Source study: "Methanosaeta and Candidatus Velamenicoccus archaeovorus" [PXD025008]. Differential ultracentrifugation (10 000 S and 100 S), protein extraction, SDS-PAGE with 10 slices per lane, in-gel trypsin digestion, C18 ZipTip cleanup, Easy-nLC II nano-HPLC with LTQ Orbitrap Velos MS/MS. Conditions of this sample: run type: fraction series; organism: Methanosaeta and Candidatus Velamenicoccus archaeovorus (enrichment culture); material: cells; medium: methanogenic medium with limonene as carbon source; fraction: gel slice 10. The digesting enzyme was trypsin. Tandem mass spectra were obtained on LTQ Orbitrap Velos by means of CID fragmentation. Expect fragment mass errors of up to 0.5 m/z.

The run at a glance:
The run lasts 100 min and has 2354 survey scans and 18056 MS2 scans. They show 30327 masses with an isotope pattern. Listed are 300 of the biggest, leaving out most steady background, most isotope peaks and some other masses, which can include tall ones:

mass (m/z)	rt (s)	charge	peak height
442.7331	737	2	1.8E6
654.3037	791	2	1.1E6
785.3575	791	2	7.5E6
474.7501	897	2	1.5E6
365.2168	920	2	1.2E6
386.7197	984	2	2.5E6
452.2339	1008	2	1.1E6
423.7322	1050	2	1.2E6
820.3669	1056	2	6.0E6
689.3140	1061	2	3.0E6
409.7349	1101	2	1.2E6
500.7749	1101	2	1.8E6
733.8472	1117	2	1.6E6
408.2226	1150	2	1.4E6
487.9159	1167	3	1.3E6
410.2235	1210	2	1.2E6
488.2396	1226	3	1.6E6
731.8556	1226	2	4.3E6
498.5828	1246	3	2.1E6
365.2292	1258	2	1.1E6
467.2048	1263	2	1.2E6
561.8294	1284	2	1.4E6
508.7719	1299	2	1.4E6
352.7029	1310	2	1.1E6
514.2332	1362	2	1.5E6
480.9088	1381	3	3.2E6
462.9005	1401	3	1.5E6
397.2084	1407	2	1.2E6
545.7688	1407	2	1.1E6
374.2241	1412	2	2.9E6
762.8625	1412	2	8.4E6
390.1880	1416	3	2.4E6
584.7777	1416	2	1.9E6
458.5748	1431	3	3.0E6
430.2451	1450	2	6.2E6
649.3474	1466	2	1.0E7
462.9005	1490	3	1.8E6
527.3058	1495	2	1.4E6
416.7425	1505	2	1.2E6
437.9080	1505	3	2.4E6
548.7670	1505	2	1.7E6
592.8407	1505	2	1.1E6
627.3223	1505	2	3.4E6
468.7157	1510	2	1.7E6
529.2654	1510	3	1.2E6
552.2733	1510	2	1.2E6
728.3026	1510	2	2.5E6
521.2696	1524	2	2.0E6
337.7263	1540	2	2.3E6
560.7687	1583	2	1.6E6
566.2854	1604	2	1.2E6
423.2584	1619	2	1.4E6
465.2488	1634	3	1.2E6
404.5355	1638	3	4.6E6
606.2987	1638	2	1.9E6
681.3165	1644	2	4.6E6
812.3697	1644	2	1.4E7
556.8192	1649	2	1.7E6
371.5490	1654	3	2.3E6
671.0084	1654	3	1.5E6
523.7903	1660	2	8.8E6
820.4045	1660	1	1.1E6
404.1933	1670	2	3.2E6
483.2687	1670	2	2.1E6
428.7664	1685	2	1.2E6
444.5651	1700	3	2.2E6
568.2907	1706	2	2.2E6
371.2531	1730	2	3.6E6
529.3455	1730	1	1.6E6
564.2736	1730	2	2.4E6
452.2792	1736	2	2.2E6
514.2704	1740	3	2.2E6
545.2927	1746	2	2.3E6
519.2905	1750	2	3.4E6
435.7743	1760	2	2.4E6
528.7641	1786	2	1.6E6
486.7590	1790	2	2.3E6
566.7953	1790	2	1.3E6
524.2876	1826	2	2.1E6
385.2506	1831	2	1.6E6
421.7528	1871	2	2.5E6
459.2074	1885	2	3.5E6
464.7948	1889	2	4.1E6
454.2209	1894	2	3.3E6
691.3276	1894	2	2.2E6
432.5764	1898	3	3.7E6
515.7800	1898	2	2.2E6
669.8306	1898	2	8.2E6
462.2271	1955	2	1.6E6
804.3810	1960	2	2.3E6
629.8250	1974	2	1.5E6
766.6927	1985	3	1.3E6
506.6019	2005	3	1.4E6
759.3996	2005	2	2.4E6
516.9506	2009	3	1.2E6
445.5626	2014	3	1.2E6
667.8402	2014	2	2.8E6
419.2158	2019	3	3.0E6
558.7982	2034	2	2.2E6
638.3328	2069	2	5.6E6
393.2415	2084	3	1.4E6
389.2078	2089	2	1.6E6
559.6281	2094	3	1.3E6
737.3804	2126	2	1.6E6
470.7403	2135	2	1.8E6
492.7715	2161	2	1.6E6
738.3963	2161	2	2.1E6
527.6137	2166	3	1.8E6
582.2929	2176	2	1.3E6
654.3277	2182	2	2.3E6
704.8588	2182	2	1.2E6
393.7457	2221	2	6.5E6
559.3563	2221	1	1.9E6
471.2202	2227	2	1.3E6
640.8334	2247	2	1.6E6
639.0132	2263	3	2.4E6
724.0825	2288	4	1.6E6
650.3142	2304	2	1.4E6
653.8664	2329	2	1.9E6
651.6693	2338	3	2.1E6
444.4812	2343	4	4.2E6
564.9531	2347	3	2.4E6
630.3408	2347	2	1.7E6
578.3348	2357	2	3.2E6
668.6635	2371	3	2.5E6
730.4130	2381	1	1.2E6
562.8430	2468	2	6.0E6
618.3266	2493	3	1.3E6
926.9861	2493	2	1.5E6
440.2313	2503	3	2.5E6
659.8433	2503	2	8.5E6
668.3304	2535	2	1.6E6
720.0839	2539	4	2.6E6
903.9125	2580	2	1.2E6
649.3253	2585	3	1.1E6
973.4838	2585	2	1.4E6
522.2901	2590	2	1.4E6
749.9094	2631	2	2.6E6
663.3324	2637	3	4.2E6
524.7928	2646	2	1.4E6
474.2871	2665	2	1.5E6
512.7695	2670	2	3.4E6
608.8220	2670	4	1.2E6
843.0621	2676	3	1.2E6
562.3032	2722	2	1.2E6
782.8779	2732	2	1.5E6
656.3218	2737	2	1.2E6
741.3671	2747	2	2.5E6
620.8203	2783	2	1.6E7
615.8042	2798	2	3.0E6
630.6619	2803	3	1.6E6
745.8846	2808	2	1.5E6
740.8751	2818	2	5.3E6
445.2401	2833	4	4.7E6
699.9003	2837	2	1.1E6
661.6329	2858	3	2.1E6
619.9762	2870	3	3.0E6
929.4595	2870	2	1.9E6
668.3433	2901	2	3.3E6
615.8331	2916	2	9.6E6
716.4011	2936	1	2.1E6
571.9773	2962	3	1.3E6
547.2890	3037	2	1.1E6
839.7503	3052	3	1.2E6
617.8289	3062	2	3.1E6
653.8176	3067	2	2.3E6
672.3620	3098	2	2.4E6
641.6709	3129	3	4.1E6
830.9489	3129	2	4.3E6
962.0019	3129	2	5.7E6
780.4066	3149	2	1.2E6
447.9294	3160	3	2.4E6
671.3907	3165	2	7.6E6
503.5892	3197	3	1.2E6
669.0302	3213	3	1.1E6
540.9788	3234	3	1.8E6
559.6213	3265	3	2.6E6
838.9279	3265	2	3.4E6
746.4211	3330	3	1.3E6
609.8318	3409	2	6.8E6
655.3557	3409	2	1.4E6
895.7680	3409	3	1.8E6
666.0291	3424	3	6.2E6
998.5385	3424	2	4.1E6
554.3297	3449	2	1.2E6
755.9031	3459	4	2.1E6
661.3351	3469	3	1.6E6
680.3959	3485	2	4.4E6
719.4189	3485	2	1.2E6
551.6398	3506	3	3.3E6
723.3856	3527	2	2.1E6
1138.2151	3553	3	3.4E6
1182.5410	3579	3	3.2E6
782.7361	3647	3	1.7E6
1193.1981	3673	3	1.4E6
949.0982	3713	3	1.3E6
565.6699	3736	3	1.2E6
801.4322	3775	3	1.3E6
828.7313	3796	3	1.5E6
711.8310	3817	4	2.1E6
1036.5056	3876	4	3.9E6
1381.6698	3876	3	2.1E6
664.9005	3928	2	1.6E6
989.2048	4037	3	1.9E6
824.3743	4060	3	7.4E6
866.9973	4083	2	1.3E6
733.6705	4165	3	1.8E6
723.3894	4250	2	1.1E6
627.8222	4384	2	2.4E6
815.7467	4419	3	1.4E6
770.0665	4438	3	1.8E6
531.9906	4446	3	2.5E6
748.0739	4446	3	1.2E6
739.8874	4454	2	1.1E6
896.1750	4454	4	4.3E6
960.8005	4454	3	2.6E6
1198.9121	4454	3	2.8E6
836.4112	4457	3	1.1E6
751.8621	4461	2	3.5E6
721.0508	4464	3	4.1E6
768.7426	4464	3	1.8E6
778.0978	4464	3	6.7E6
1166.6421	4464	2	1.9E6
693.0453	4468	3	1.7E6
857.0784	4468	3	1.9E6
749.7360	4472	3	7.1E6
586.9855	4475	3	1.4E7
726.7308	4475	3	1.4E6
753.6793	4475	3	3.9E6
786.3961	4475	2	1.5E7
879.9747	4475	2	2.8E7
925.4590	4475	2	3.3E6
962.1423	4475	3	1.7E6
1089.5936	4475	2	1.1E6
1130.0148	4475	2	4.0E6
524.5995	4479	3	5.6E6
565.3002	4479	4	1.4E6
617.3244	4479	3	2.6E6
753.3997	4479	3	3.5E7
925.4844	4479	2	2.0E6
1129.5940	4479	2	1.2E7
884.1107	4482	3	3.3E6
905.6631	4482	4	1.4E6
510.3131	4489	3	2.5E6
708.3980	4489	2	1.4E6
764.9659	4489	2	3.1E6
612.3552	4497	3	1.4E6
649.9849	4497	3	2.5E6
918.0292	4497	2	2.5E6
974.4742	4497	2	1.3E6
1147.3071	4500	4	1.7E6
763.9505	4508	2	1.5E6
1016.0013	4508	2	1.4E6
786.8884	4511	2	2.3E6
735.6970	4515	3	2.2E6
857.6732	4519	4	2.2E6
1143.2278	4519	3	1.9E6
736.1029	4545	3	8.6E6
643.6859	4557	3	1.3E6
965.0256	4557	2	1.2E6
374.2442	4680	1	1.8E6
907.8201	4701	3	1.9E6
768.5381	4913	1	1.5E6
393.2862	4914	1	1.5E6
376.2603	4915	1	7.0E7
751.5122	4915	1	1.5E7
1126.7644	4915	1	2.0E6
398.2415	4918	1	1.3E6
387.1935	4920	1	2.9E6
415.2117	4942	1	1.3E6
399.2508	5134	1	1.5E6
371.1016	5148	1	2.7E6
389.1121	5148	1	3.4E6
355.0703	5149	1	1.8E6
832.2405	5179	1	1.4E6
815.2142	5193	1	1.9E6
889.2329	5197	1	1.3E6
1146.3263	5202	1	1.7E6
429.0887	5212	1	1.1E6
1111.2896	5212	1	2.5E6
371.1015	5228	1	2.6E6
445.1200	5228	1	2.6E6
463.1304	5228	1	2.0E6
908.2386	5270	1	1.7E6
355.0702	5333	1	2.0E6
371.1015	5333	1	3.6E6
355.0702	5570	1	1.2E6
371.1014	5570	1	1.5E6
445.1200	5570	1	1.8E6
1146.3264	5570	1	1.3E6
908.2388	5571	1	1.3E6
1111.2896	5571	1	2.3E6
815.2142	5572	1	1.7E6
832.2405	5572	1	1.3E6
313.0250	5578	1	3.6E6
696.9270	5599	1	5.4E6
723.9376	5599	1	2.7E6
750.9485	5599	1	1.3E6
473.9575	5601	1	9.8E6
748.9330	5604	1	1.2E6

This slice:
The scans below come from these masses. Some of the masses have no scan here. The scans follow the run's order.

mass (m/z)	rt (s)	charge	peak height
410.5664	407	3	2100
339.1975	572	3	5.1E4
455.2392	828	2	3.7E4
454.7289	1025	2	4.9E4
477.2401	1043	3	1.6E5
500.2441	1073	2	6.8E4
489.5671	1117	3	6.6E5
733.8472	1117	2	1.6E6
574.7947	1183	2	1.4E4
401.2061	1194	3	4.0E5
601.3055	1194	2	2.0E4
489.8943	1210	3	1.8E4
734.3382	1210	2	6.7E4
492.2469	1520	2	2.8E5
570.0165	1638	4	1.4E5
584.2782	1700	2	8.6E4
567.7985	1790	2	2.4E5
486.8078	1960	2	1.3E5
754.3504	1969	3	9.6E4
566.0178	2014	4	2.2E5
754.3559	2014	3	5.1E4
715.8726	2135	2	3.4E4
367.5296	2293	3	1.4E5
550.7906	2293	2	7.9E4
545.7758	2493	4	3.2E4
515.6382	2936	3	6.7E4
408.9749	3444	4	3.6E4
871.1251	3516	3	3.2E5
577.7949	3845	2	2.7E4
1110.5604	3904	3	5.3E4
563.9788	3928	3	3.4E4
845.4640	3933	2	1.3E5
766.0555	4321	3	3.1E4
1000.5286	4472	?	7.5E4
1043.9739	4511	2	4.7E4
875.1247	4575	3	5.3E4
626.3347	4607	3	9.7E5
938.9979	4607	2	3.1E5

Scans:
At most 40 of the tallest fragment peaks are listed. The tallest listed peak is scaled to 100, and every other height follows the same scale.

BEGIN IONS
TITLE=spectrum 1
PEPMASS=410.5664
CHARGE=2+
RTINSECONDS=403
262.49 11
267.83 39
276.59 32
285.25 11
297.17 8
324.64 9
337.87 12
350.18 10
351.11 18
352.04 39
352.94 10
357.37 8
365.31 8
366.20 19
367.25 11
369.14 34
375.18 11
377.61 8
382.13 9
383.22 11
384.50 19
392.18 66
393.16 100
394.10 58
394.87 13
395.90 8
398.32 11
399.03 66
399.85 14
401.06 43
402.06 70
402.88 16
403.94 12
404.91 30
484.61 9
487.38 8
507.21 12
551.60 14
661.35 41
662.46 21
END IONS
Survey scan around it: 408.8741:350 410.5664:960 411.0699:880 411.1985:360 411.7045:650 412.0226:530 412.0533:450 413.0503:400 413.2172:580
Marked peaks: -
Suggested sequence: none found

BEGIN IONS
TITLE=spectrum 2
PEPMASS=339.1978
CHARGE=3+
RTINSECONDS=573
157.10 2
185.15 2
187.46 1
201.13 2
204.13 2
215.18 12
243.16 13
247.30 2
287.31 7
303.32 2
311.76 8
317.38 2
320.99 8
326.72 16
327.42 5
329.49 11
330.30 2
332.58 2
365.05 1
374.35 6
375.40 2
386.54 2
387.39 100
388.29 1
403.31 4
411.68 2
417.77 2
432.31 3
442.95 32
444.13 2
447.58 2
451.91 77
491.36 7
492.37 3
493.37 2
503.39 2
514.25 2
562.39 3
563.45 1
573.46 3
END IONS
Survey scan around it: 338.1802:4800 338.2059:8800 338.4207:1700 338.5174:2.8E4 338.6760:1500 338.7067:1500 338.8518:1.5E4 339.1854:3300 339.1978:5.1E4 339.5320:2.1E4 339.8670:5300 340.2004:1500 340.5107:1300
Marked peaks: 403.31 (y3+ +QKK), 573.46 (y5+ +AV), 287.31 (y5++), 387.39 (y7++ +AE), 451.91 (y8++ +E), 243.16 (b2+ +IE), 514.25 (b5+ +AEA), 442.95 (y8-H2O++), 215.18 (a2+)
Suggested sequence: IEAEAVQKK
ID confidence: near certain

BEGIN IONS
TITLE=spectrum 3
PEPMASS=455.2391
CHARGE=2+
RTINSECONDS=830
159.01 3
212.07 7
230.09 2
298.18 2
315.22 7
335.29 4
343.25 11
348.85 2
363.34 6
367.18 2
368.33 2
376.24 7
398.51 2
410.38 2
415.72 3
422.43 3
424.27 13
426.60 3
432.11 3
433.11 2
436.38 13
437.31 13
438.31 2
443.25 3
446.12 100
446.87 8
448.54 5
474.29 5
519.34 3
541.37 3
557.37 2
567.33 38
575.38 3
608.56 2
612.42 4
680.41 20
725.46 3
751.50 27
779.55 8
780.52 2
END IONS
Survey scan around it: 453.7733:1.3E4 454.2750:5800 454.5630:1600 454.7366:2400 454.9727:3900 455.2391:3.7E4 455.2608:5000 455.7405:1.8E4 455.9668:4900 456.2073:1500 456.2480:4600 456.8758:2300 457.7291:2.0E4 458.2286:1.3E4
Marked peaks: 335.29 (y3+ +TSK), 436.38 (y4+ +T), 567.33 (y5+ +M), 680.41 (y6+ +I), 751.50 (y7+ +A), 376.24 (y7++), 159.01 (b2+ +GT), 230.09 (b3+ +A), 343.25 (b4+ +I), 474.29 (b5+ +M), 575.38 (b6+ +T), 212.07 (b3-H2O+), 557.37 (b6-H2O+), 315.22 (a4+), 446.12 (precursor-H2O++)
Suggested sequence: GTAIMTTSK
ID confidence: near certain

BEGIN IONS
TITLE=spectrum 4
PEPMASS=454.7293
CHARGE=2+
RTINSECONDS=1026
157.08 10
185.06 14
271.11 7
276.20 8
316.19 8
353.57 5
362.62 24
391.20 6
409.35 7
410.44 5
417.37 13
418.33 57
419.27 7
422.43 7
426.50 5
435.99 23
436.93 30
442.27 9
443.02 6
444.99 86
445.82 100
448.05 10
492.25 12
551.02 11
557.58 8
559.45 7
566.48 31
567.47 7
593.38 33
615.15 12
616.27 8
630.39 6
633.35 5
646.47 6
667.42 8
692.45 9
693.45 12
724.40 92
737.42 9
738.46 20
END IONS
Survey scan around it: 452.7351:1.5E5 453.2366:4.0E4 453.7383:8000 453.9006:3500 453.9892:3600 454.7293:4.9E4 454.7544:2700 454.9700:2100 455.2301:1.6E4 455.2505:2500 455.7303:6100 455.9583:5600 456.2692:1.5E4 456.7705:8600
Marked peaks: 276.20 (y2+ +TR), 391.20 (y3+ +D), 492.25 (y4+ +T), 593.38 (y5+ +T), 724.40 (y6+ +M), 362.62 (y6++), 185.06 (b2+ +AI), 316.19 (b3+ +M), 417.37 (b4+ +T), 633.35 (b6+ +TD), 157.08 (a2+ or y1-H2O+), 445.82 (precursor-H2O++)
Suggested sequence: AIMTTDTR
ID confidence: near certain

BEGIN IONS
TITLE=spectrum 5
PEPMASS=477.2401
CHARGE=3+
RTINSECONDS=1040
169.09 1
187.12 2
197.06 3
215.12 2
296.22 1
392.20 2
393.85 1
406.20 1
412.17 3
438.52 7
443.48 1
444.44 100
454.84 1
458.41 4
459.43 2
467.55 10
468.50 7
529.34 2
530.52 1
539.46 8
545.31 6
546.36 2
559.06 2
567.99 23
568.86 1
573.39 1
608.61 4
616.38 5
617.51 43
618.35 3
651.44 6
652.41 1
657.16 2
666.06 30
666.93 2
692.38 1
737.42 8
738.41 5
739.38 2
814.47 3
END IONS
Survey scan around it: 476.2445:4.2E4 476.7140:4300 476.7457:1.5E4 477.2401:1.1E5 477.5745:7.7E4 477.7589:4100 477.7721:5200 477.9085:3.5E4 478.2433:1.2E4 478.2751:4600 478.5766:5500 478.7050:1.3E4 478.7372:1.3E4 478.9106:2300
Marked peaks: 458.41 (y4+), 545.31 (y5+ +S), 616.38 (y6+ +A), 539.46 (y10++), 567.99 (y11++ +G), 617.51 (y12++ +V), 666.06 (y13++ +P), 444.44 (y13+++), 197.06 (b2+ +VP), 651.44 (b7+), 814.47 (b8+ +Y), 546.36 (y5+ iso1), 652.41 (b7+ iso1)
Suggested sequence: VPVGPSNYASHSSK
ID confidence: near certain

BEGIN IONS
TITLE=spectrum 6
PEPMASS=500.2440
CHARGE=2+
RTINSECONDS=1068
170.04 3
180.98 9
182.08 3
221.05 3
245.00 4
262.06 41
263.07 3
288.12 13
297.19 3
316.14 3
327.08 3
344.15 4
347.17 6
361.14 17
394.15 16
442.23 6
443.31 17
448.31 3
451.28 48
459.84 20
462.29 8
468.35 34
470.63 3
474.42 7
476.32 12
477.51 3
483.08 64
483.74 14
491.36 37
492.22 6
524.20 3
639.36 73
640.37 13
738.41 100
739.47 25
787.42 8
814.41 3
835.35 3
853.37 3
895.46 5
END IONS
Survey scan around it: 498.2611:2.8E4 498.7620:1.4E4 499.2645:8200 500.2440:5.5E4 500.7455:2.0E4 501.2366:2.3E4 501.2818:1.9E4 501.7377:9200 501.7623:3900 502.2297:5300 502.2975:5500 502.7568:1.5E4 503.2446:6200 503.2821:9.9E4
Marked peaks: 347.17 (y3+ +TVK), 476.32 (y4+ +E), 639.36 (y5+ +Y), 738.41 (y6+ +V), 443.31 (y7++ +M[Oxidation]), 262.06 (b2+ +NM[Oxidation]), 361.14 (b3+ +V), 524.20 (b4+ +Y), 853.37 (b7+ +ETV), 245.00 (b2-NH3+), 344.15 (b3-NH3+), 835.35 (b7-H2O+), 491.36 (precursor-H2O++), 477.51 (y4+ iso1), 640.37 (y5+ iso1), 739.47 (y6+ iso1)
Suggested sequence: NM[Oxidation]VYETVK
ID confidence: near certain

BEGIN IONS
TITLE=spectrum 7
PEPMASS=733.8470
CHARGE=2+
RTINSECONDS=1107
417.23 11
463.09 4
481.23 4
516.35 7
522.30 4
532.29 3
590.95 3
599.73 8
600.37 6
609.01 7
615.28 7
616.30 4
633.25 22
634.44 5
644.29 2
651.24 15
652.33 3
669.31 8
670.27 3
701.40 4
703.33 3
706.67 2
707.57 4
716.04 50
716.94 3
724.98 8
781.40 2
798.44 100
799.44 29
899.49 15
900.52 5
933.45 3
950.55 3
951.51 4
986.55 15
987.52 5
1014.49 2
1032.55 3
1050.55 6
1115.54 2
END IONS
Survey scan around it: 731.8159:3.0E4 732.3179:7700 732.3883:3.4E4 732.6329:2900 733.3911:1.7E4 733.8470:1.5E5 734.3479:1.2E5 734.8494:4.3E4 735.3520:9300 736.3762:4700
Marked peaks: 417.23 (y3+ +NQR), 516.35 (y4+ +V), 644.29 (y5+ +Q), 701.40 (y6+ +G), 798.44 (y7+ +P), 899.49 (y8+ +T), 986.55 (y9+ +S), 1115.54 (y10+ +E), 609.01 (y11++ +T), 481.23 (b4+), 669.31 (b6+ +ST), 951.51 (b9+ +PGQ), 1050.55 (b10+ +V), 781.40 (y7-NH3+), 599.73 (y11-H2O++), 651.24 (b6-H2O+), 933.45 (b9-H2O+), 1032.55 (b10-H2O+), 724.98 (precursor-H2O++), 670.27 (b6+ iso1), 799.44 (y7+ iso1), 900.52 (y8+ iso1), 987.52 (y9+ iso1)
Suggested sequence: YSTESTPGQVNQR
ID confidence: near certain

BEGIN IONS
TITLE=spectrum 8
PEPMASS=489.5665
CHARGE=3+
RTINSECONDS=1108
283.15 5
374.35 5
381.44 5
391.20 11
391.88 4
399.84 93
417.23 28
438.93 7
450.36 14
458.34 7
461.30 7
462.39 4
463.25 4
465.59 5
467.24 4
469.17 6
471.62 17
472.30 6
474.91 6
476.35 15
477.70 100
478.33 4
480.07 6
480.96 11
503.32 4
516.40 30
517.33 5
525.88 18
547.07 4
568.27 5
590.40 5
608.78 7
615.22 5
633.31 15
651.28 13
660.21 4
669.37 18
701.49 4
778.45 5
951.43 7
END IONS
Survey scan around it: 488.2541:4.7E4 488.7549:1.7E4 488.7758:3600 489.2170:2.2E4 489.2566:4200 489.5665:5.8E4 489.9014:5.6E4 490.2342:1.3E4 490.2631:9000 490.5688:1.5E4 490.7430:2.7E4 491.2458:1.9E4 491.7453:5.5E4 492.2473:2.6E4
The same neutral mass as scan 7, in a different charge state and at about the same time. Recurring here: scan 7's b6+, b9+, y3+, y4+, y6+ and y11++.
Marked peaks: 417.23 (y3+ +NQR), 516.40 (y4+ +V), 701.49 (y6+ +GQ), 399.84 (y7++ +P), 450.36 (y8++ +T), 608.78 (y11++ +TES), 568.27 (b5+), 669.37 (b6+ +T), 951.43 (b9+ +PGQ), 476.35 (b9++), 525.88 (b10++ +V), 463.25 (b4-H2O+), 651.28 (b6-H2O+), 467.24 (b9-H2O++), 391.20 (y7-NH3++ or y7-H2O++), 517.33 (y4+ iso1)
Suggested sequence: YSTESTPGQVNQR
ID confidence: near certain

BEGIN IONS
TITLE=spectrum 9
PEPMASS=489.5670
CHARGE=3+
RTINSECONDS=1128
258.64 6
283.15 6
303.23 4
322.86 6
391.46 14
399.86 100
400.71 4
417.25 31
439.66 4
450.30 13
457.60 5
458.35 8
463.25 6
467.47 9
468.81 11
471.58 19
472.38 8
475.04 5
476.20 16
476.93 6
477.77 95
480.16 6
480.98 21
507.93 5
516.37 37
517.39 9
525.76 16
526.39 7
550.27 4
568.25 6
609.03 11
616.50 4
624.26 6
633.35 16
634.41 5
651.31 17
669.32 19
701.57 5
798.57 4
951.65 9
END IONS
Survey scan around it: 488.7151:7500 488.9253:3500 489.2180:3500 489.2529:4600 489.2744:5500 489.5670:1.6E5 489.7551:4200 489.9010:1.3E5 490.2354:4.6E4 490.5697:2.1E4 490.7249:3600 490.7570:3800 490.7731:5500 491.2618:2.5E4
Same neutral mass as scan 7, in a different charge state and at about the same time. Shared peaks include that scan's b6+, y3+, y4+, y7+ and y11++.
Marked peaks: 303.23 (y2+ +QR), 417.25 (y3+ +N), 516.37 (y4+ +V), 258.64 (y4++), 322.86 (y5++ +Q), 798.57 (y7+ +PG), 399.86 (y7++), 450.30 (y8++ +T), 609.03 (y11++ +TES), 568.25 (b5+), 669.32 (b6+ +T), 476.20 (b9++ +PGQ), 525.76 (b10++ +V), 463.25 (b4-H2O+), 550.27 (b5-H2O+), 651.31 (b6-H2O+), 467.47 (b9-H2O++), 517.39 (y4+ iso1)
Suggested sequence: YSTESTPGQVNQR
ID confidence: near certain

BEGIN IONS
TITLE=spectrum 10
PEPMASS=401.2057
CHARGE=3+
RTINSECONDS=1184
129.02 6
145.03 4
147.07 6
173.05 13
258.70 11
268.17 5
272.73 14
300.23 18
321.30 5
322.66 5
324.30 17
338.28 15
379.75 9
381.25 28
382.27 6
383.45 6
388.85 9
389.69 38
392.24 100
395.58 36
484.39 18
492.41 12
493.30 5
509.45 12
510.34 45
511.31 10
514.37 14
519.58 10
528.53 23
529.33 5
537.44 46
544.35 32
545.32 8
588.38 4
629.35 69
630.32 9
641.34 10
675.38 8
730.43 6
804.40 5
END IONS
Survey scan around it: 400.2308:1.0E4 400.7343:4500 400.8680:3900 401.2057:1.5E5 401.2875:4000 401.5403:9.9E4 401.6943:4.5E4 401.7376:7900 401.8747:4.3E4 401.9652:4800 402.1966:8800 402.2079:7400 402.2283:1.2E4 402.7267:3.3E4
Marked peaks: 147.07 (y1+ +K), 381.25 (y3+ +YA), 510.34 (y4+ +E), 641.34 (y5+ +M), 321.30 (y5++), 537.44 (y8++ +REF), 129.02 (y1-H2O+), 268.17 (b2-NH3+), 804.40 (b6-NH3+), 528.53 (b8++ or y8-H2O++), 395.58 (precursor-H2O+++), 382.27 (y3+ iso1), 511.31 (y4+ iso1)
Suggested sequence: KREFMEYAK
ID confidence: near certain

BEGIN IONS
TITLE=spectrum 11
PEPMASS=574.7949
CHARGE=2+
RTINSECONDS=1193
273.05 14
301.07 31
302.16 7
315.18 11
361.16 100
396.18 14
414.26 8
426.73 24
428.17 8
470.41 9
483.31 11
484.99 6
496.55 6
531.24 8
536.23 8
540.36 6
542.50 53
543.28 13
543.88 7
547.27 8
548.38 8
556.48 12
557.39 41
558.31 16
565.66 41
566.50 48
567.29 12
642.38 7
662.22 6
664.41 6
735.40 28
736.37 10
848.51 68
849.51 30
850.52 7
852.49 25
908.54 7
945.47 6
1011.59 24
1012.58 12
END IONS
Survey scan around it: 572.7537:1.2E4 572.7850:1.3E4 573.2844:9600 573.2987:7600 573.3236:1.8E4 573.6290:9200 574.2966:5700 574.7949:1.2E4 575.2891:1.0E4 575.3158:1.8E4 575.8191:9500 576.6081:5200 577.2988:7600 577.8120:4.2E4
Marked peaks: 536.23 (y5+), 664.41 (y6+ +Q), 735.40 (y7+ +A), 848.51 (y8+ +I), 1011.59 (y9+ +Y), 301.07 (b2+ +HY), 414.26 (b3+ +I), 945.47 (b8+), 396.18 (b3-H2O+), 273.05 (a2+), 565.66 (precursor-H2O++), 736.37 (y7+ iso1), 849.51 (y8+ iso1), 1012.58 (y9+ iso1)
Suggested sequence: HYIAQQGFGK
ID confidence: near certain

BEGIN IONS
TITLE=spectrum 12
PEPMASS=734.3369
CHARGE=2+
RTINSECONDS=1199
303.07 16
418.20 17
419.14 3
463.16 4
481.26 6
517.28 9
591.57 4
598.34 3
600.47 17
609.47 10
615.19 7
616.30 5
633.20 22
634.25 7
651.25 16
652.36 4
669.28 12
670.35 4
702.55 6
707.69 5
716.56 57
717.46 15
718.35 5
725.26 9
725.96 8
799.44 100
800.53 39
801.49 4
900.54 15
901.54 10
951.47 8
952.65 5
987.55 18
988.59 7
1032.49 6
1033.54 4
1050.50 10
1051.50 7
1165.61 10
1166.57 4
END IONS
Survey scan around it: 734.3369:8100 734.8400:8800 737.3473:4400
Against scan 7, the neutral mass is about 0.98 Da heavier. Recurring here: that scan's b4+, b6+, b9+, b10+ and y11++.
Marked peaks: 303.07 (y2+ +QR), 418.20 (y3+ +N[Deamidated]), 517.28 (y4+ +V), 799.44 (y7+ +PGQ), 900.54 (y8+ +T), 987.55 (y9+ +S), 609.47 (y11++ +TE), 481.26 (b4+), 669.28 (b6+ +ST), 951.47 (b9+ +PGQ), 1050.50 (b10+ +V), 1165.61 (b11+ +N[Deamidated]), 600.47 (y11-H2O++), 463.16 (b4-H2O+), 651.25 (b6-H2O+), 1032.49 (b10-H2O+), 725.26 (precursor-H2O++), 419.14 (y3+ iso1), 652.36 (b6-H2O+ iso1), 670.35 (b6+ iso1), 800.53 (y7+ iso1), 901.54 (y8+ iso1), 952.65 (b9+ iso1), 988.59 (y9+ iso1), 1051.50 (b10+ iso1), 1166.57 (b11+ iso1)
Suggested sequence: YSTESTPGQVN[Deamidated]QR
ID confidence: near certain

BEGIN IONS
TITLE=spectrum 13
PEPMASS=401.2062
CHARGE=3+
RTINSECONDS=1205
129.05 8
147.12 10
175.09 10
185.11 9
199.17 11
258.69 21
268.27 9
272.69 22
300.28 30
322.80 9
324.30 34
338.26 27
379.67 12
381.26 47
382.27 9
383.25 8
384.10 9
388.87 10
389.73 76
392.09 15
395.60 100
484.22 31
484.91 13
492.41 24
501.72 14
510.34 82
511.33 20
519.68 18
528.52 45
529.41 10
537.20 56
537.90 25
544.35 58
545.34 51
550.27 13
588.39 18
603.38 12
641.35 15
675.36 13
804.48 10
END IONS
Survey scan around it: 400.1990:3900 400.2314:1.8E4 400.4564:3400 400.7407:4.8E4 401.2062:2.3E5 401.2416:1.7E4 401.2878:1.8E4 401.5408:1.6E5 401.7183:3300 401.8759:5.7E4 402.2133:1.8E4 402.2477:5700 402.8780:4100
Same precursor as scan 10 and at about the same time. Shared peaks include scan 10's y1+, y3+, y4+, y5+ and y8++.
Marked peaks: 147.12 (y1+ +K), 381.26 (y3+ +YA), 510.34 (y4+ +E), 641.35 (y5+ +M), 537.20 (y8++ +REF), 528.52 (b8++), 129.05 (y1-H2O+), 268.27 (b2-NH3+), 395.60 (precursor-H2O+++), 382.27 (y3+ iso1), 511.33 (y4+ iso1)
Suggested sequence: KREFMEYAK
ID confidence: near certain

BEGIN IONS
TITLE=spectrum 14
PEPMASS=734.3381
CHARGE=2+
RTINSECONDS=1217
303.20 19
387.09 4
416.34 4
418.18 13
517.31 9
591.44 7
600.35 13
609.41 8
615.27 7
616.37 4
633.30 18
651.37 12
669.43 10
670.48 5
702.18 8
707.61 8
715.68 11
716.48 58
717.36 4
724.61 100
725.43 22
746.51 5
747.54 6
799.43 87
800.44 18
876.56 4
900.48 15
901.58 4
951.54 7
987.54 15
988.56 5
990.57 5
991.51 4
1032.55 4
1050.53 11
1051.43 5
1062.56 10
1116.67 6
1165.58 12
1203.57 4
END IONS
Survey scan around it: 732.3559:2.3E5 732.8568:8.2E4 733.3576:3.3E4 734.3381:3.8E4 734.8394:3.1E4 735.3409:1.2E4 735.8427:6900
Same precursor as scan 12 and at about the same time. The peaks in common include that scan's b11+, y2+, y3+, y4+, y7+, y8+, y9+ and y11++.
Marked peaks: 303.20 (y2+ +QR), 418.18 (y3+ +N[Deamidated]), 517.31 (y4+ +V), 799.43 (y7+ +PGQ), 900.48 (y8+ +T), 987.54 (y9+ +S), 1116.67 (y10+ +E), 609.41 (y11++ +T), 669.43 (b6+), 951.54 (b9+ +PGQ), 1050.53 (b10+ +V), 1165.58 (b11+ +N[Deamidated]), 600.35 (y11-H2O++), 651.37 (b6-H2O+), 1032.55 (b10-H2O+), 670.48 (b6+ iso1), 800.44 (y7+ iso1), 901.58 (y8+ iso1), 988.56 (y9+ iso1), 1051.43 (b10+ iso1)
Suggested sequence: YSTESTPGQVN[Deamidated]QR
ID confidence: near certain

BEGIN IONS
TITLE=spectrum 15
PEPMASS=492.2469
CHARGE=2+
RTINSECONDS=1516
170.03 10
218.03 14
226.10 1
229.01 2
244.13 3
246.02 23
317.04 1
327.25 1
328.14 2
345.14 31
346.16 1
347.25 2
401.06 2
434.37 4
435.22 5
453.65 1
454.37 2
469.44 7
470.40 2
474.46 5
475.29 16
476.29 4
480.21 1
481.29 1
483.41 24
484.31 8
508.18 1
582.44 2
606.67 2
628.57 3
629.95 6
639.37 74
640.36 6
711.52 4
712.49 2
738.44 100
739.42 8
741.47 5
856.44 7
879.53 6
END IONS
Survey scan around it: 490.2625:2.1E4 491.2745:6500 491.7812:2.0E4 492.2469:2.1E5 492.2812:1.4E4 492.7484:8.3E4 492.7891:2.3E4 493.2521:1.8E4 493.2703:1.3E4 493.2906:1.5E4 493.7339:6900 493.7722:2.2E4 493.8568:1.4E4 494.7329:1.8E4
Compared with scan 6, this peptide measures about 15.99 Da lighter. The peaks in common include scan 6's y3+, y5+ and y6+. Shifted by that mass, divided by the ion's charge: that scan's b2+ to 246.02, b3+ to 345.14, y7++ to 435.22.
Marked peaks: 347.25 (y3+ +TVK), 639.37 (y5+ +YE), 738.44 (y6+ +V), 435.22 (y7++ +M), 246.02 (b2+ +NM), 345.14 (b3+ +V), 229.01 (b2-NH3+), 328.14 (b3-NH3+), 218.03 (a2+), 483.41 (precursor-H2O++), 640.36 (y5+ iso1), 739.42 (y6+ iso1)
Suggested sequence: NMVYETVK
ID confidence: near certain

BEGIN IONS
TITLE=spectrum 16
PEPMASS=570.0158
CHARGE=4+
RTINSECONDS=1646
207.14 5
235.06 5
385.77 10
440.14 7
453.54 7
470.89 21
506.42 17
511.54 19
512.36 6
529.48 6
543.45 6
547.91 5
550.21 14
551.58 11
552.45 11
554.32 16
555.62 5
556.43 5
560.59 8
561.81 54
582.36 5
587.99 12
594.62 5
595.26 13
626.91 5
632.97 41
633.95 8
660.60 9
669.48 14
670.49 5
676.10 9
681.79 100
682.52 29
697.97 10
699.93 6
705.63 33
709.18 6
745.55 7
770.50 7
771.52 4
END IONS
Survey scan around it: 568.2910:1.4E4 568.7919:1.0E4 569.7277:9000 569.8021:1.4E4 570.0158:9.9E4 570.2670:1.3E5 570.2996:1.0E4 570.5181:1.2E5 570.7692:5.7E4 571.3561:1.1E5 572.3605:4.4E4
Marked peaks: 440.14 (y4+), 511.54 (y5+ +A), 582.36 (y6+ +A), 770.50 (y8+ +TS), 385.77 (y8++), 470.89 (y10++ +GI), 506.42 (y11++ +A), 587.99 (y12++ +Y), 561.81 (y17+++), 632.97 (y19+++ +NV), 681.79 (y20+++ +M[Oxidation]), 705.63 (y21+++ +A), 235.06 (b2+ +YA), 595.26 (b5+ +M[Oxidation]NV), 697.97 (b13++), 660.60 (b12-H2O++), 207.14 (a2+), 669.48 (y7+ or b12++), 512.36 (y5+ iso1), 771.52 (y8+ iso1)
Suggested sequence: YAM[Oxidation]NVGHQGEYAGITSAAHAGR
ID confidence: near certain

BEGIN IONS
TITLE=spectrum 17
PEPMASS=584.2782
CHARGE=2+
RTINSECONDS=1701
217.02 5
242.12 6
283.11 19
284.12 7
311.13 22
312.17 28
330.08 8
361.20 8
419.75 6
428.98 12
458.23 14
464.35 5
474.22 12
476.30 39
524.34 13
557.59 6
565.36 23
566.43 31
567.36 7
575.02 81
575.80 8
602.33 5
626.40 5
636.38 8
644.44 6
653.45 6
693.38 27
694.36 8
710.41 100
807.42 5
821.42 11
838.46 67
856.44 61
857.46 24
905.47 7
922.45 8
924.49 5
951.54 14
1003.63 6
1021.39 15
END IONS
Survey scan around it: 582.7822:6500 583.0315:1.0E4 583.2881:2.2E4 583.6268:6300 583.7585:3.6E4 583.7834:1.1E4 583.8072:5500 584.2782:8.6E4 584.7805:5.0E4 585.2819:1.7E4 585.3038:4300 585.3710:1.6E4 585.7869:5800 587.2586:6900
Marked peaks: 361.20 (y3+ +DVK), 524.34 (y4+ +Y), 653.45 (y5+ +E), 710.41 (y6+ +G), 838.46 (y7+ +Q), 419.75 (y7++), 951.54 (y8+ +I), 476.30 (y8++), 217.02 (b2+ +DT), 330.08 (b3+ +I), 458.23 (b4+ +Q), 644.44 (b6+ +GE), 807.42 (b7+ +Y), 922.45 (b8+ +D), 1021.39 (b9+ +V), 636.38 (y5-NH3+), 693.38 (y6-NH3+), 821.42 (y7-NH3+), 312.17 (b3-H2O+), 626.40 (b6-H2O+), 905.47 (b8-NH3+), 1003.63 (b9-H2O+), 575.02 (precursor-H2O++), 694.36 (y6-NH3+ iso1)
Suggested sequence: DTIQGEYDVK
ID confidence: near certain

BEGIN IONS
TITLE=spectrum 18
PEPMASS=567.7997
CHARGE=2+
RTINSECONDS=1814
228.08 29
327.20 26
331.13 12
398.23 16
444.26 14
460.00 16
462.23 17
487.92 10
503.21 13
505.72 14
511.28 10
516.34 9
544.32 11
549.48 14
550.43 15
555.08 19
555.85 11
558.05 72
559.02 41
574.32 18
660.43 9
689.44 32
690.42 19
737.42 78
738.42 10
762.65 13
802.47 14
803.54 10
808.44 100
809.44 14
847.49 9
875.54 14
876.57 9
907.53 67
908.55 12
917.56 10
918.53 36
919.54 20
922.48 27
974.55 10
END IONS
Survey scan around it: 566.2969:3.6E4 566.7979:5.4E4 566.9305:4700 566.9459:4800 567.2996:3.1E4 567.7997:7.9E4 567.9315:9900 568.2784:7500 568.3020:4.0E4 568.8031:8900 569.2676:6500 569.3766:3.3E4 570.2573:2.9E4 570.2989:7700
Marked peaks: 574.32 (y5+), 737.42 (y6+ +Y), 808.44 (y7+ +A), 907.53 (y8+ +V), 511.28 (y9++ +N), 228.08 (b2+ +IN), 327.20 (b3+ +V), 398.23 (b4+ +A), 544.32 (b5-NH3+), 738.42 (y6+ iso1), 809.44 (y7+ iso1), 908.55 (y8+ iso1)
Suggested sequence: INVAYNAVDR
ID confidence: near certain

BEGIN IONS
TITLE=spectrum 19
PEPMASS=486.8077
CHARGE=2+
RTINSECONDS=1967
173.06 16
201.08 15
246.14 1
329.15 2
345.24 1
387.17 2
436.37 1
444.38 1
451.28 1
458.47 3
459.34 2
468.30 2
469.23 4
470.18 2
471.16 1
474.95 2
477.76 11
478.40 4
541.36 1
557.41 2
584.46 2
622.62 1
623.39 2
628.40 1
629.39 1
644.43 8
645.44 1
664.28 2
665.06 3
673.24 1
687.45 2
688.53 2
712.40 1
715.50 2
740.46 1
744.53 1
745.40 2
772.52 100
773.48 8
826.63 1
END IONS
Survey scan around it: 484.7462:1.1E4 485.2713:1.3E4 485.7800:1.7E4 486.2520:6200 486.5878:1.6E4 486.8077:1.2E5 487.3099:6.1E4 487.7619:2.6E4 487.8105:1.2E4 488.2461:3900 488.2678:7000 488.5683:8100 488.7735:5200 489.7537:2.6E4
Marked peaks: 458.47 (y4+), 644.43 (y6+ +SV), 715.50 (y7+ +A), 772.52 (y8+ +G), 201.08 (b2+ +TV), 329.15 (b4+ +GA), 173.06 (a2+), 477.76 (precursor-H2O++), 645.44 (y6+ iso1), 773.48 (y8+ iso1)
Suggested sequence: TVGASVLVVK
ID confidence: near certain

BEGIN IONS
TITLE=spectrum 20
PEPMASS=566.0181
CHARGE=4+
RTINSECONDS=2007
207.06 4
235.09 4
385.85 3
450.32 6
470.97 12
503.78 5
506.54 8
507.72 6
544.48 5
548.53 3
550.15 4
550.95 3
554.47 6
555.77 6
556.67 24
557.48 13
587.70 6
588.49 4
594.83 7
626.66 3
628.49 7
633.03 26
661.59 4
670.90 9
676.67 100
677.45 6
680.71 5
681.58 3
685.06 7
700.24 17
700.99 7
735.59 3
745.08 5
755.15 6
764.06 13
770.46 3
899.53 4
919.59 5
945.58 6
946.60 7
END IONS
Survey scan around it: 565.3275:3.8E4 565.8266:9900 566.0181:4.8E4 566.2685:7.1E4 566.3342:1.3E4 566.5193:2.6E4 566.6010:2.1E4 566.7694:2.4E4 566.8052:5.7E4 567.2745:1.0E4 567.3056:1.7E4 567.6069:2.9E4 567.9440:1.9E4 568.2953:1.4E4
Relative to scan 16, this peptide measures about 15.99 Da lighter. Recurring here: scan 16's b2+, y8+, y11++, y12++ and y19+++. Shifted by that mass, divided by the ion's charge: that scan's y20+++ to 676.67, y21+++ to 700.24.
Marked peaks: 770.46 (y8+), 506.54 (y11++ +AGI), 587.70 (y12++ +Y), 745.08 (y15++ +QGE), 633.03 (y19+++), 676.67 (y20+++ +M), 700.24 (y21+++ +A), 235.09 (b2+ +YA), 207.06 (a2+), 470.97 (y10++ or b9-H2O++)
Suggested sequence: YAMNVGHQGEYAGITSAAHAGR
ID confidence: near certain

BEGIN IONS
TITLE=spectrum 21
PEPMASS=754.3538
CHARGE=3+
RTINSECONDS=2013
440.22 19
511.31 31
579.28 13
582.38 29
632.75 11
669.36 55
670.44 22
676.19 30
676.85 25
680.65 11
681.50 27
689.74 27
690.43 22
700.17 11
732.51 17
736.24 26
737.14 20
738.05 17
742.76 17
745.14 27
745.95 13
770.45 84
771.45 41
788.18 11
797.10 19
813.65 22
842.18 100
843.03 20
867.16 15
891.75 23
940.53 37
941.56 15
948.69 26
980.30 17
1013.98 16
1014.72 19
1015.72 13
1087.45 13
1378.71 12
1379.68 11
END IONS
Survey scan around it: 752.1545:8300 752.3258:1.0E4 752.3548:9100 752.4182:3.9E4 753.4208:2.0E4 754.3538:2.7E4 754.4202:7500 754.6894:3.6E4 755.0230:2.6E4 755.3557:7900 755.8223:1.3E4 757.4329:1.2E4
The same neutral mass as scan 20, at another charge and at about the same time. Shared peaks include that scan's y8+, y15++, y19+++ and y21+++.
Marked peaks: 440.22 (y4+), 511.31 (y5+ +A), 582.38 (y6+ +A), 669.36 (y7+ +S), 770.45 (y8+ +T), 940.53 (y10+ +GI), 745.14 (y15++), 813.65 (y16++ +H), 842.18 (y17++ +G), 891.75 (y18++ +V), 948.69 (y19++ +N), 632.75 (y19+++), 1013.98 (y20++ +M), 700.17 (y21+++ +A), 579.28 (b5+), 1087.45 (b10+), 1378.71 (b13+ +YAG), 689.74 (b13++), 797.10 (b15++ +IT), 980.30 (b19++), 867.16 (b17-H2O++), 670.44 (y7+ iso1), 771.45 (y8+ iso1), 941.56 (y10+ iso1), 1379.68 (b13+ iso1)
Suggested sequence: YAMNVGHQGEYAGITSAAHAGR
ID confidence: near certain

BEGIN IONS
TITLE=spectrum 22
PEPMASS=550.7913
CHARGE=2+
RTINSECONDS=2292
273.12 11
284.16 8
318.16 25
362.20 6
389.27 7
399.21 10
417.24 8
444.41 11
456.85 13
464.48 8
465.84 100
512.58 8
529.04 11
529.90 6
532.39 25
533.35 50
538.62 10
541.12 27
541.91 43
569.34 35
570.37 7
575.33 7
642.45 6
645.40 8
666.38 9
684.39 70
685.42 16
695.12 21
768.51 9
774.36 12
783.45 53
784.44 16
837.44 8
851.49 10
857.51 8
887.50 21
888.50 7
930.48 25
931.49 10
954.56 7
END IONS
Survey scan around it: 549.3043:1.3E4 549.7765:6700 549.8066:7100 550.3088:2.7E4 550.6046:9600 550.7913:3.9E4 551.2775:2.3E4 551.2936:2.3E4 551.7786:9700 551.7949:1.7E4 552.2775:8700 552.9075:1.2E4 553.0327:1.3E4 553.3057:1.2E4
Marked peaks: 284.16 (y2+ +HK), 399.21 (y3+ +D), 569.34 (y5+ +GI), 684.39 (y6+ +D), 783.45 (y7+ +V), 930.48 (y8+ +F), 465.84 (y8++), 318.16 (b3+ +GLF), 417.24 (b4+ +V), 532.39 (b5+ +D), 954.56 (b9+), 666.38 (y6-H2O+), 389.27 (a4+), 541.91 (precursor-H2O++), 570.37 (y5+ iso1), 685.42 (y6+ iso1), 784.44 (y7+ iso1), 931.49 (y8+ iso1)
Suggested sequence: GLFVDGIDHK
ID confidence: near certain

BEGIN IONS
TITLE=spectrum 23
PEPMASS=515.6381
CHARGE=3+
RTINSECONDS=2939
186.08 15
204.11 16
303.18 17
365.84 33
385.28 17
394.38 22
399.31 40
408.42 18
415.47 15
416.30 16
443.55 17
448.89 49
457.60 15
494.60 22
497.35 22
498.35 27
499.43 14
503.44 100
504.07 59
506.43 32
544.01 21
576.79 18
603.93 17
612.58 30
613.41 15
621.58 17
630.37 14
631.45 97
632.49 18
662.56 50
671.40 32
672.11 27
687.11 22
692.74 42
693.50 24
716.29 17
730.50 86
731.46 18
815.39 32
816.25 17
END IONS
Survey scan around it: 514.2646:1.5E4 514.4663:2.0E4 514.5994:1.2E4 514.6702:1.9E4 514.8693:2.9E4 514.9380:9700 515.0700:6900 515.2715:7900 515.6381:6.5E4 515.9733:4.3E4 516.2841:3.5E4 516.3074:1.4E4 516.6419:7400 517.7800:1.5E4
Marked peaks: 204.11 (y2+ +GK), 303.18 (y3+ +V), 416.30 (y4+ +I), 503.44 (y5+ +S), 631.45 (y6+ +Q), 730.50 (y7+ +V), 365.84 (y7++), 415.47 (y8++ +V), 494.60 (y10++ +GT), 630.37 (y13++ +GTI), 186.08 (b2+ +GK), 716.29 (b8+), 815.39 (b9+ +V), 408.42 (b9++), 671.40 (b14++), 448.89 (b10-H2O++), 662.56 (b14-H2O++), 399.31 (b9-H2O++ or y4-NH3+), 632.49 (y6+ iso1), 731.46 (y7+ iso1), 816.25 (b9+ iso1)
Suggested sequence: GKTGTIGTVVQSIVGK
ID confidence: near certain

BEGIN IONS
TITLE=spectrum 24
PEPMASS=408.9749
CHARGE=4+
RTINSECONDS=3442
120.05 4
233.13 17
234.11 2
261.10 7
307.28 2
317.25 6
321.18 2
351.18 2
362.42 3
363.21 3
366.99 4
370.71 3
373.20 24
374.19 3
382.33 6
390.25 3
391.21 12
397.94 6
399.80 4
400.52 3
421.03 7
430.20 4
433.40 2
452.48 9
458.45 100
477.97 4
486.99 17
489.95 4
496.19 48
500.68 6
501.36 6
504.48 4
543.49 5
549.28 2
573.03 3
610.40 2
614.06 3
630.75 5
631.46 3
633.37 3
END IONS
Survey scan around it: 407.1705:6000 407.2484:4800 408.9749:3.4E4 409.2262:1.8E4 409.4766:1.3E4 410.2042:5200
Marked peaks: 373.20 (y3+ +PEK), 633.37 (y5+ +PY), 458.45 (y11+++), 261.10 (b2+ +FL), 452.48 (y11-H2O+++), 233.13 (a2+), 496.19 (y12+++ or b12+++)
Suggested sequence: FLLDHFKVPYPEK
ID confidence: near certain

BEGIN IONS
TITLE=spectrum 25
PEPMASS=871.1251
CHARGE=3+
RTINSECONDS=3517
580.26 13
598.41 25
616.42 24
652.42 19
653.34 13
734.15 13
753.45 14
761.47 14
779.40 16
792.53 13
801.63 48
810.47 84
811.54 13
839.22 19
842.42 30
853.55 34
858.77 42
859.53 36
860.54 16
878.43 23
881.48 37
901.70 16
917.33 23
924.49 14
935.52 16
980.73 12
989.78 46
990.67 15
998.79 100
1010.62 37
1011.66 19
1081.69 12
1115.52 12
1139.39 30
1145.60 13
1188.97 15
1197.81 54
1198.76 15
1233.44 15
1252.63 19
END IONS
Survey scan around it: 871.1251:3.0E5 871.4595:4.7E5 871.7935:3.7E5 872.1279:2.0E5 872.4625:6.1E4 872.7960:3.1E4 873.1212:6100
Marked peaks: -
Suggested sequence: unidentified

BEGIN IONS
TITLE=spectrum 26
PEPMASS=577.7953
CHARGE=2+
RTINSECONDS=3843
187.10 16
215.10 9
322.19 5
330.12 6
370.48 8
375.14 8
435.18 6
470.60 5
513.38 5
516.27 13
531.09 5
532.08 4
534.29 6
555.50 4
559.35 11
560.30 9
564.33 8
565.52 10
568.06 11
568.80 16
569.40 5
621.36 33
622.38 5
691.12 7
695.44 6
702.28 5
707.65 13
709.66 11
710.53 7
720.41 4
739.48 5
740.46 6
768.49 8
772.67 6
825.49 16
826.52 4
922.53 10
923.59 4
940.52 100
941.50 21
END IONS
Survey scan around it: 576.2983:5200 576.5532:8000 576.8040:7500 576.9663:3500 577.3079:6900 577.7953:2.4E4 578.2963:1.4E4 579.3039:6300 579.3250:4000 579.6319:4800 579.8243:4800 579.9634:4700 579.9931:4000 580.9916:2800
Marked peaks: 322.19 (y2+ +FR), 435.18 (y3+ +L), 564.33 (y4+ +E), 621.36 (y5+ +G), 768.49 (y6+ +F), 825.49 (y7+ +G), 940.52 (y8+ +D), 215.10 (b2+ +TI), 330.12 (b3+ +D), 534.29 (b5+ +GF), 720.41 (b7+ +GE), 922.53 (y8-H2O+), 516.27 (b5-H2O+), 702.28 (b7-H2O+), 187.10 (a2+), 568.80 (precursor-H2O++), 622.38 (y5+ iso1), 826.52 (y7+ iso1), 923.59 (y8-H2O+ iso1), 941.50 (y8+ iso1)
Suggested sequence: TIDGFGELFR
ID confidence: near certain

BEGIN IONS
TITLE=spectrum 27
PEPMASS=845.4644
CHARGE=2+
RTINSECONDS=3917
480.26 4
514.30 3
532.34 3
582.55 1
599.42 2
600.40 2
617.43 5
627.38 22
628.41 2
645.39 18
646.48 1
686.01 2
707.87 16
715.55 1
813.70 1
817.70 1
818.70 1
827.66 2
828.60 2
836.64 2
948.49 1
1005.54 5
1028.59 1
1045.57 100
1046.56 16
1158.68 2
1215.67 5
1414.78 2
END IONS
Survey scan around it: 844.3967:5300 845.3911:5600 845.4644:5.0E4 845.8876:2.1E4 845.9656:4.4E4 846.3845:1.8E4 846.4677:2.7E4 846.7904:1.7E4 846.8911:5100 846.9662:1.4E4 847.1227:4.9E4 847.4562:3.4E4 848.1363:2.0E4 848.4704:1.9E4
Marked peaks: 1045.57 (y9+), 1158.68 (y10+ +I), 1215.67 (y11+ +G), 532.34 (b5+), 645.39 (b6+ +I), 514.30 (b5-H2O+), 627.38 (b6-H2O+), 617.43 (a6+), 836.64 (precursor-H2O++), 646.48 (b6+ iso1), 1046.56 (y9+ iso1)
Suggested sequence: LFTLGIPPQYLNDAK
ID confidence: very likely

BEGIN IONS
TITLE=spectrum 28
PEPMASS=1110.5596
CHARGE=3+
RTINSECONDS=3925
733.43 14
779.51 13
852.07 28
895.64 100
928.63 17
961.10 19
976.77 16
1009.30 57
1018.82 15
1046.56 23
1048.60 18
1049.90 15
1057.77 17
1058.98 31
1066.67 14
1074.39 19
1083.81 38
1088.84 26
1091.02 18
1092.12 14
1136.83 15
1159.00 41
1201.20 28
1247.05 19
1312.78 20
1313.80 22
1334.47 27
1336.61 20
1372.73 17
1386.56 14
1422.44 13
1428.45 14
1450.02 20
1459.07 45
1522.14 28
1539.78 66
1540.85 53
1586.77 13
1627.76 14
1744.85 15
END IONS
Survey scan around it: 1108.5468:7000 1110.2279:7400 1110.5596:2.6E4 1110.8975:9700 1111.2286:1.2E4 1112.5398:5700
Marked peaks: 928.63 (y8+), 1057.77 (y9+ +E), 852.07 (y16++), 895.64 (y17++ +S), 1009.30 (y20++ +GAV), 1058.98 (y21++ +V), 1159.00 (y23++ +SI), 1372.73 (y28++), 1459.07 (y30++ +N[Deamidated]G), 1312.78 (b14+), 1539.78 (b17+ +GAV), 1136.83 (b25++), 1201.20 (b26++ +E), 1450.02 (y30-H2O++), 1540.85 (b17+ iso1)
Suggested sequence: AEVLN[Deamidated]GGQGSVSIVGAVSPAGGDFTEPVTQNTLR at M+1
ID confidence: very likely

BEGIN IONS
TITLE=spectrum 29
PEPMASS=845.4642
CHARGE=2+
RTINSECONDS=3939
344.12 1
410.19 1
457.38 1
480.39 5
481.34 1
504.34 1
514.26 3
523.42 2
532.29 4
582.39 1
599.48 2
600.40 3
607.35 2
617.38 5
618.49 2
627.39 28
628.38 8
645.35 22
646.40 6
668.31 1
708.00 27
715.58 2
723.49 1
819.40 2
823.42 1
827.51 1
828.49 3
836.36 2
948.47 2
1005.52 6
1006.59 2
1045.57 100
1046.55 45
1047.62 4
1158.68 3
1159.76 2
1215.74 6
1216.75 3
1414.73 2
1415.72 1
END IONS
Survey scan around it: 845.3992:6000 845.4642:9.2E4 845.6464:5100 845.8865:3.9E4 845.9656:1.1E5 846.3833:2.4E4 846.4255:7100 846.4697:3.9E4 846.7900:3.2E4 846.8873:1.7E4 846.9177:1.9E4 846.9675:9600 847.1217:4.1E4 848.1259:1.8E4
The same precursor as scan 27 and at about the same time. Shared peaks include scan 27's b5+, b6+, y9+ and y10+.
Marked peaks: 1045.57 (y9+), 1158.68 (y10+ +I), 532.29 (b5+), 645.35 (b6+ +I), 599.48 (y11-H2O++), 627.39 (b6-H2O+), 617.38 (a6+), 646.40 (b6+ iso1), 1046.55 (y9+ iso1), 1159.76 (y10+ iso1)
Suggested sequence: LFTLGIPPQYLNDAK
ID confidence: very likely

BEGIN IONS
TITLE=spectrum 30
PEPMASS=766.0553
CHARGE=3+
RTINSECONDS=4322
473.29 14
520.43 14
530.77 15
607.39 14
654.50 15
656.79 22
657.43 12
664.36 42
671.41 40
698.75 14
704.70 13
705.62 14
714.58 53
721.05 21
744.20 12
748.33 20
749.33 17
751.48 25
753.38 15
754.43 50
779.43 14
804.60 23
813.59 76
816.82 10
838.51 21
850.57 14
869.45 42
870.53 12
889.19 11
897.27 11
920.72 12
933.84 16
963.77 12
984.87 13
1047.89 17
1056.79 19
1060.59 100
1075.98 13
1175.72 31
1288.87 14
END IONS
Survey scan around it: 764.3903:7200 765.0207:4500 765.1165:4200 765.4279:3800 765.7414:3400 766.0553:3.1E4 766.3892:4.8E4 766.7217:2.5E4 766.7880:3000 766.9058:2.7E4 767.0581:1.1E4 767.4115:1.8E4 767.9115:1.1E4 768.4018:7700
Marked peaks: 520.43 (y4+), 607.39 (y5+ +S), 664.36 (y6+ +G), 751.48 (y7+ +S), 838.51 (y8+ +S), 714.58 (y13++), 813.59 (y15++ +VV), 963.77 (y18++ +SNV), 1056.79 (y19++ +W), 671.41 (b6+), 869.45 (b8+ +VV), 816.82 (b15++), 889.19 (b17++ +GS), 804.60 (y15-H2O++), 753.38 (b7-NH3+), 721.05 (b13-H2O++), 656.79 (y12++ or b12++), 870.53 (b8+ iso1)
Suggested sequence: AIWSNVVVDPETFSSGSPLYK
ID confidence: near certain

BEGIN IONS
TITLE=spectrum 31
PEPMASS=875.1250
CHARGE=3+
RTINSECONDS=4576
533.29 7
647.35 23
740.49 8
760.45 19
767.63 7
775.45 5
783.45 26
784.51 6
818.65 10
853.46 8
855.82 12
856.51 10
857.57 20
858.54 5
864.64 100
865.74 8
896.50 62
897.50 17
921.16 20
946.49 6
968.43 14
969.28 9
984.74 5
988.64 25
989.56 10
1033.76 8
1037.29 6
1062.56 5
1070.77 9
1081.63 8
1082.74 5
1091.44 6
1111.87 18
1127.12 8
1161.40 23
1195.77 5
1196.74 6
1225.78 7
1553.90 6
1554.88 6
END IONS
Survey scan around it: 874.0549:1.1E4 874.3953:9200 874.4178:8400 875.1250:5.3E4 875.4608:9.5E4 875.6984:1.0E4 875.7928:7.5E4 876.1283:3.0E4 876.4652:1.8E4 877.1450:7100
Marked peaks: 533.29 (y4+), 647.35 (y5+ +N), 760.45 (y6+ +I), 988.64 (y8+ +LD), 864.64 (y15++), 921.16 (y16++ +I), 1070.77 (y19++ +DAL), 1127.12 (y20++ +I), 783.45 (b8+), 896.50 (b9+ +I), 818.65 (b16++), 1111.87 (b21++), 1161.40 (b22++ +V), 968.43 (y17-H2O++), 1037.29 (b20-H2O++), 784.51 (b8+ iso1), 897.50 (b9+ iso1), 989.56 (y8+ iso1)
Suggested sequence: EAGLIDALIPGLEDEVLDINMVQR
ID confidence: very likely

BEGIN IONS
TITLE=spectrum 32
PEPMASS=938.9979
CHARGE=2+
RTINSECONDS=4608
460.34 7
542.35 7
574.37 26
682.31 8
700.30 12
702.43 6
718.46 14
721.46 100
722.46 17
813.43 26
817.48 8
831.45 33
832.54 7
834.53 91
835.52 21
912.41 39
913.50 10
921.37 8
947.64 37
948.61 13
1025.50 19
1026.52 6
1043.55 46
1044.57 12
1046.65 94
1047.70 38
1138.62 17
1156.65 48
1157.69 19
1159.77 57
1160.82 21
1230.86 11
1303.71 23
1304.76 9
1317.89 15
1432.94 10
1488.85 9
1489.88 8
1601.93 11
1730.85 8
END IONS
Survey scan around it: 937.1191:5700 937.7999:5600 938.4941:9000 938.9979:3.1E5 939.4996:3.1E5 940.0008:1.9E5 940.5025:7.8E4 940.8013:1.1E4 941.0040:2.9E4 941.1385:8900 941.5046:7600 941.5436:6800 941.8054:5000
Marked peaks: 460.34 (y4+), 574.37 (y5+ +N), 721.46 (y6+ +F), 834.53 (y7+ +I), 947.64 (y8+ +L), 1046.65 (y9+ +V), 1159.77 (y10+ +I), 1230.86 (y11+ +A), 1317.89 (y12+ +S), 1432.94 (y13+ +D), 718.46 (b7+), 831.45 (b8+ +I), 1043.55 (b10+ +VL), 1156.65 (b11+ +I), 1303.71 (b12+ +F), 1488.85 (b14+ +NA), 1601.93 (b15+ +I), 1730.85 (b16+ +E), 817.48 (y7-NH3+), 542.35 (b5-H2O+), 700.30 (b7-H2O+), 813.43 (b8-H2O+), 912.41 (b9-H2O+), 1025.50 (b10-H2O+), 1138.62 (b11-H2O+), 722.46 (y6+ iso1), 832.54 (b8+ iso1), 835.52 (y7+ iso1), 913.50 (b9-H2O+ iso1), 948.61 (y8+ iso1), 1044.57 (b10+ iso1), 1047.70 (y9+ iso1), 1157.69 (b11+ iso1), 1160.82 (y10+ iso1), 1304.76 (b12+ iso1), 1489.88 (b14+ iso1)
Suggested sequence: ESDLDSAIVLIFNAIEK
ID confidence: near certain

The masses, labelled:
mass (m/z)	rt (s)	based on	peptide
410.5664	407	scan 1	unknown
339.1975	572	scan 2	IEAEAVQKK
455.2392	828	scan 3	GTAIMTTSK
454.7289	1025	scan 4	AIMTTDTR
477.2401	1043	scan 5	VPVGPSNYASHSSK
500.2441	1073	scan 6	NM[Oxidation]VYETVK
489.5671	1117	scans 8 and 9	YSTESTPGQVNQR
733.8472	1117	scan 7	YSTESTPGQVNQR
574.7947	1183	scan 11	HYIAQQGFGK
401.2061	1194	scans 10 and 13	KREFMEYAK
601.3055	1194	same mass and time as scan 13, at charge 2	KREFMEYAK
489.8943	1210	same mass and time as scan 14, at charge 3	YSTESTPGQVN[Deamidated]QR
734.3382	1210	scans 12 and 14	YSTESTPGQVN[Deamidated]QR
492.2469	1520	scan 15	NMVYETVK
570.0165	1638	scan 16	YAM[Oxidation]NVGHQGEYAGITSAAHAGR
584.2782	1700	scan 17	DTIQGEYDVK
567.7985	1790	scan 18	INVAYNAVDR
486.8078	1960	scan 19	TVGASVLVVK
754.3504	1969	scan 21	YAMNVGHQGEYAGITSAAHAGR
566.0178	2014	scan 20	YAMNVGHQGEYAGITSAAHAGR
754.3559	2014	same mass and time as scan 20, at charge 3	YAMNVGHQGEYAGITSAAHAGR
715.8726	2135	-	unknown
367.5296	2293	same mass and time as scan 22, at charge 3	GLFVDGIDHK
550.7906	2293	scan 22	GLFVDGIDHK
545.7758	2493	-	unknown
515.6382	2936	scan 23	GKTGTIGTVVQSIVGK
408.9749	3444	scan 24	FLLDHFKVPYPEK
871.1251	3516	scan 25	unknown
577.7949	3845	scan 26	TIDGFGELFR
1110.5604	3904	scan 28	AEVLN[Deamidated]GGQGSVSIVGAVSPAGGDFTEPVTQNTLR at M+1
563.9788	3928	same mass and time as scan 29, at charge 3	LFTLGIPPQYLNDAK
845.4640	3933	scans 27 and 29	LFTLGIPPQYLNDAK
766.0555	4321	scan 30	AIWSNVVVDPETFSSGSPLYK
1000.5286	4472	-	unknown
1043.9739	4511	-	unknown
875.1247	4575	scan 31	EAGLIDALIPGLEDEVLDINMVQR
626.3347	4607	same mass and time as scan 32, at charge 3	ESDLDSAIVLIFNAIEK
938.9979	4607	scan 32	ESDLDSAIVLIFNAIEK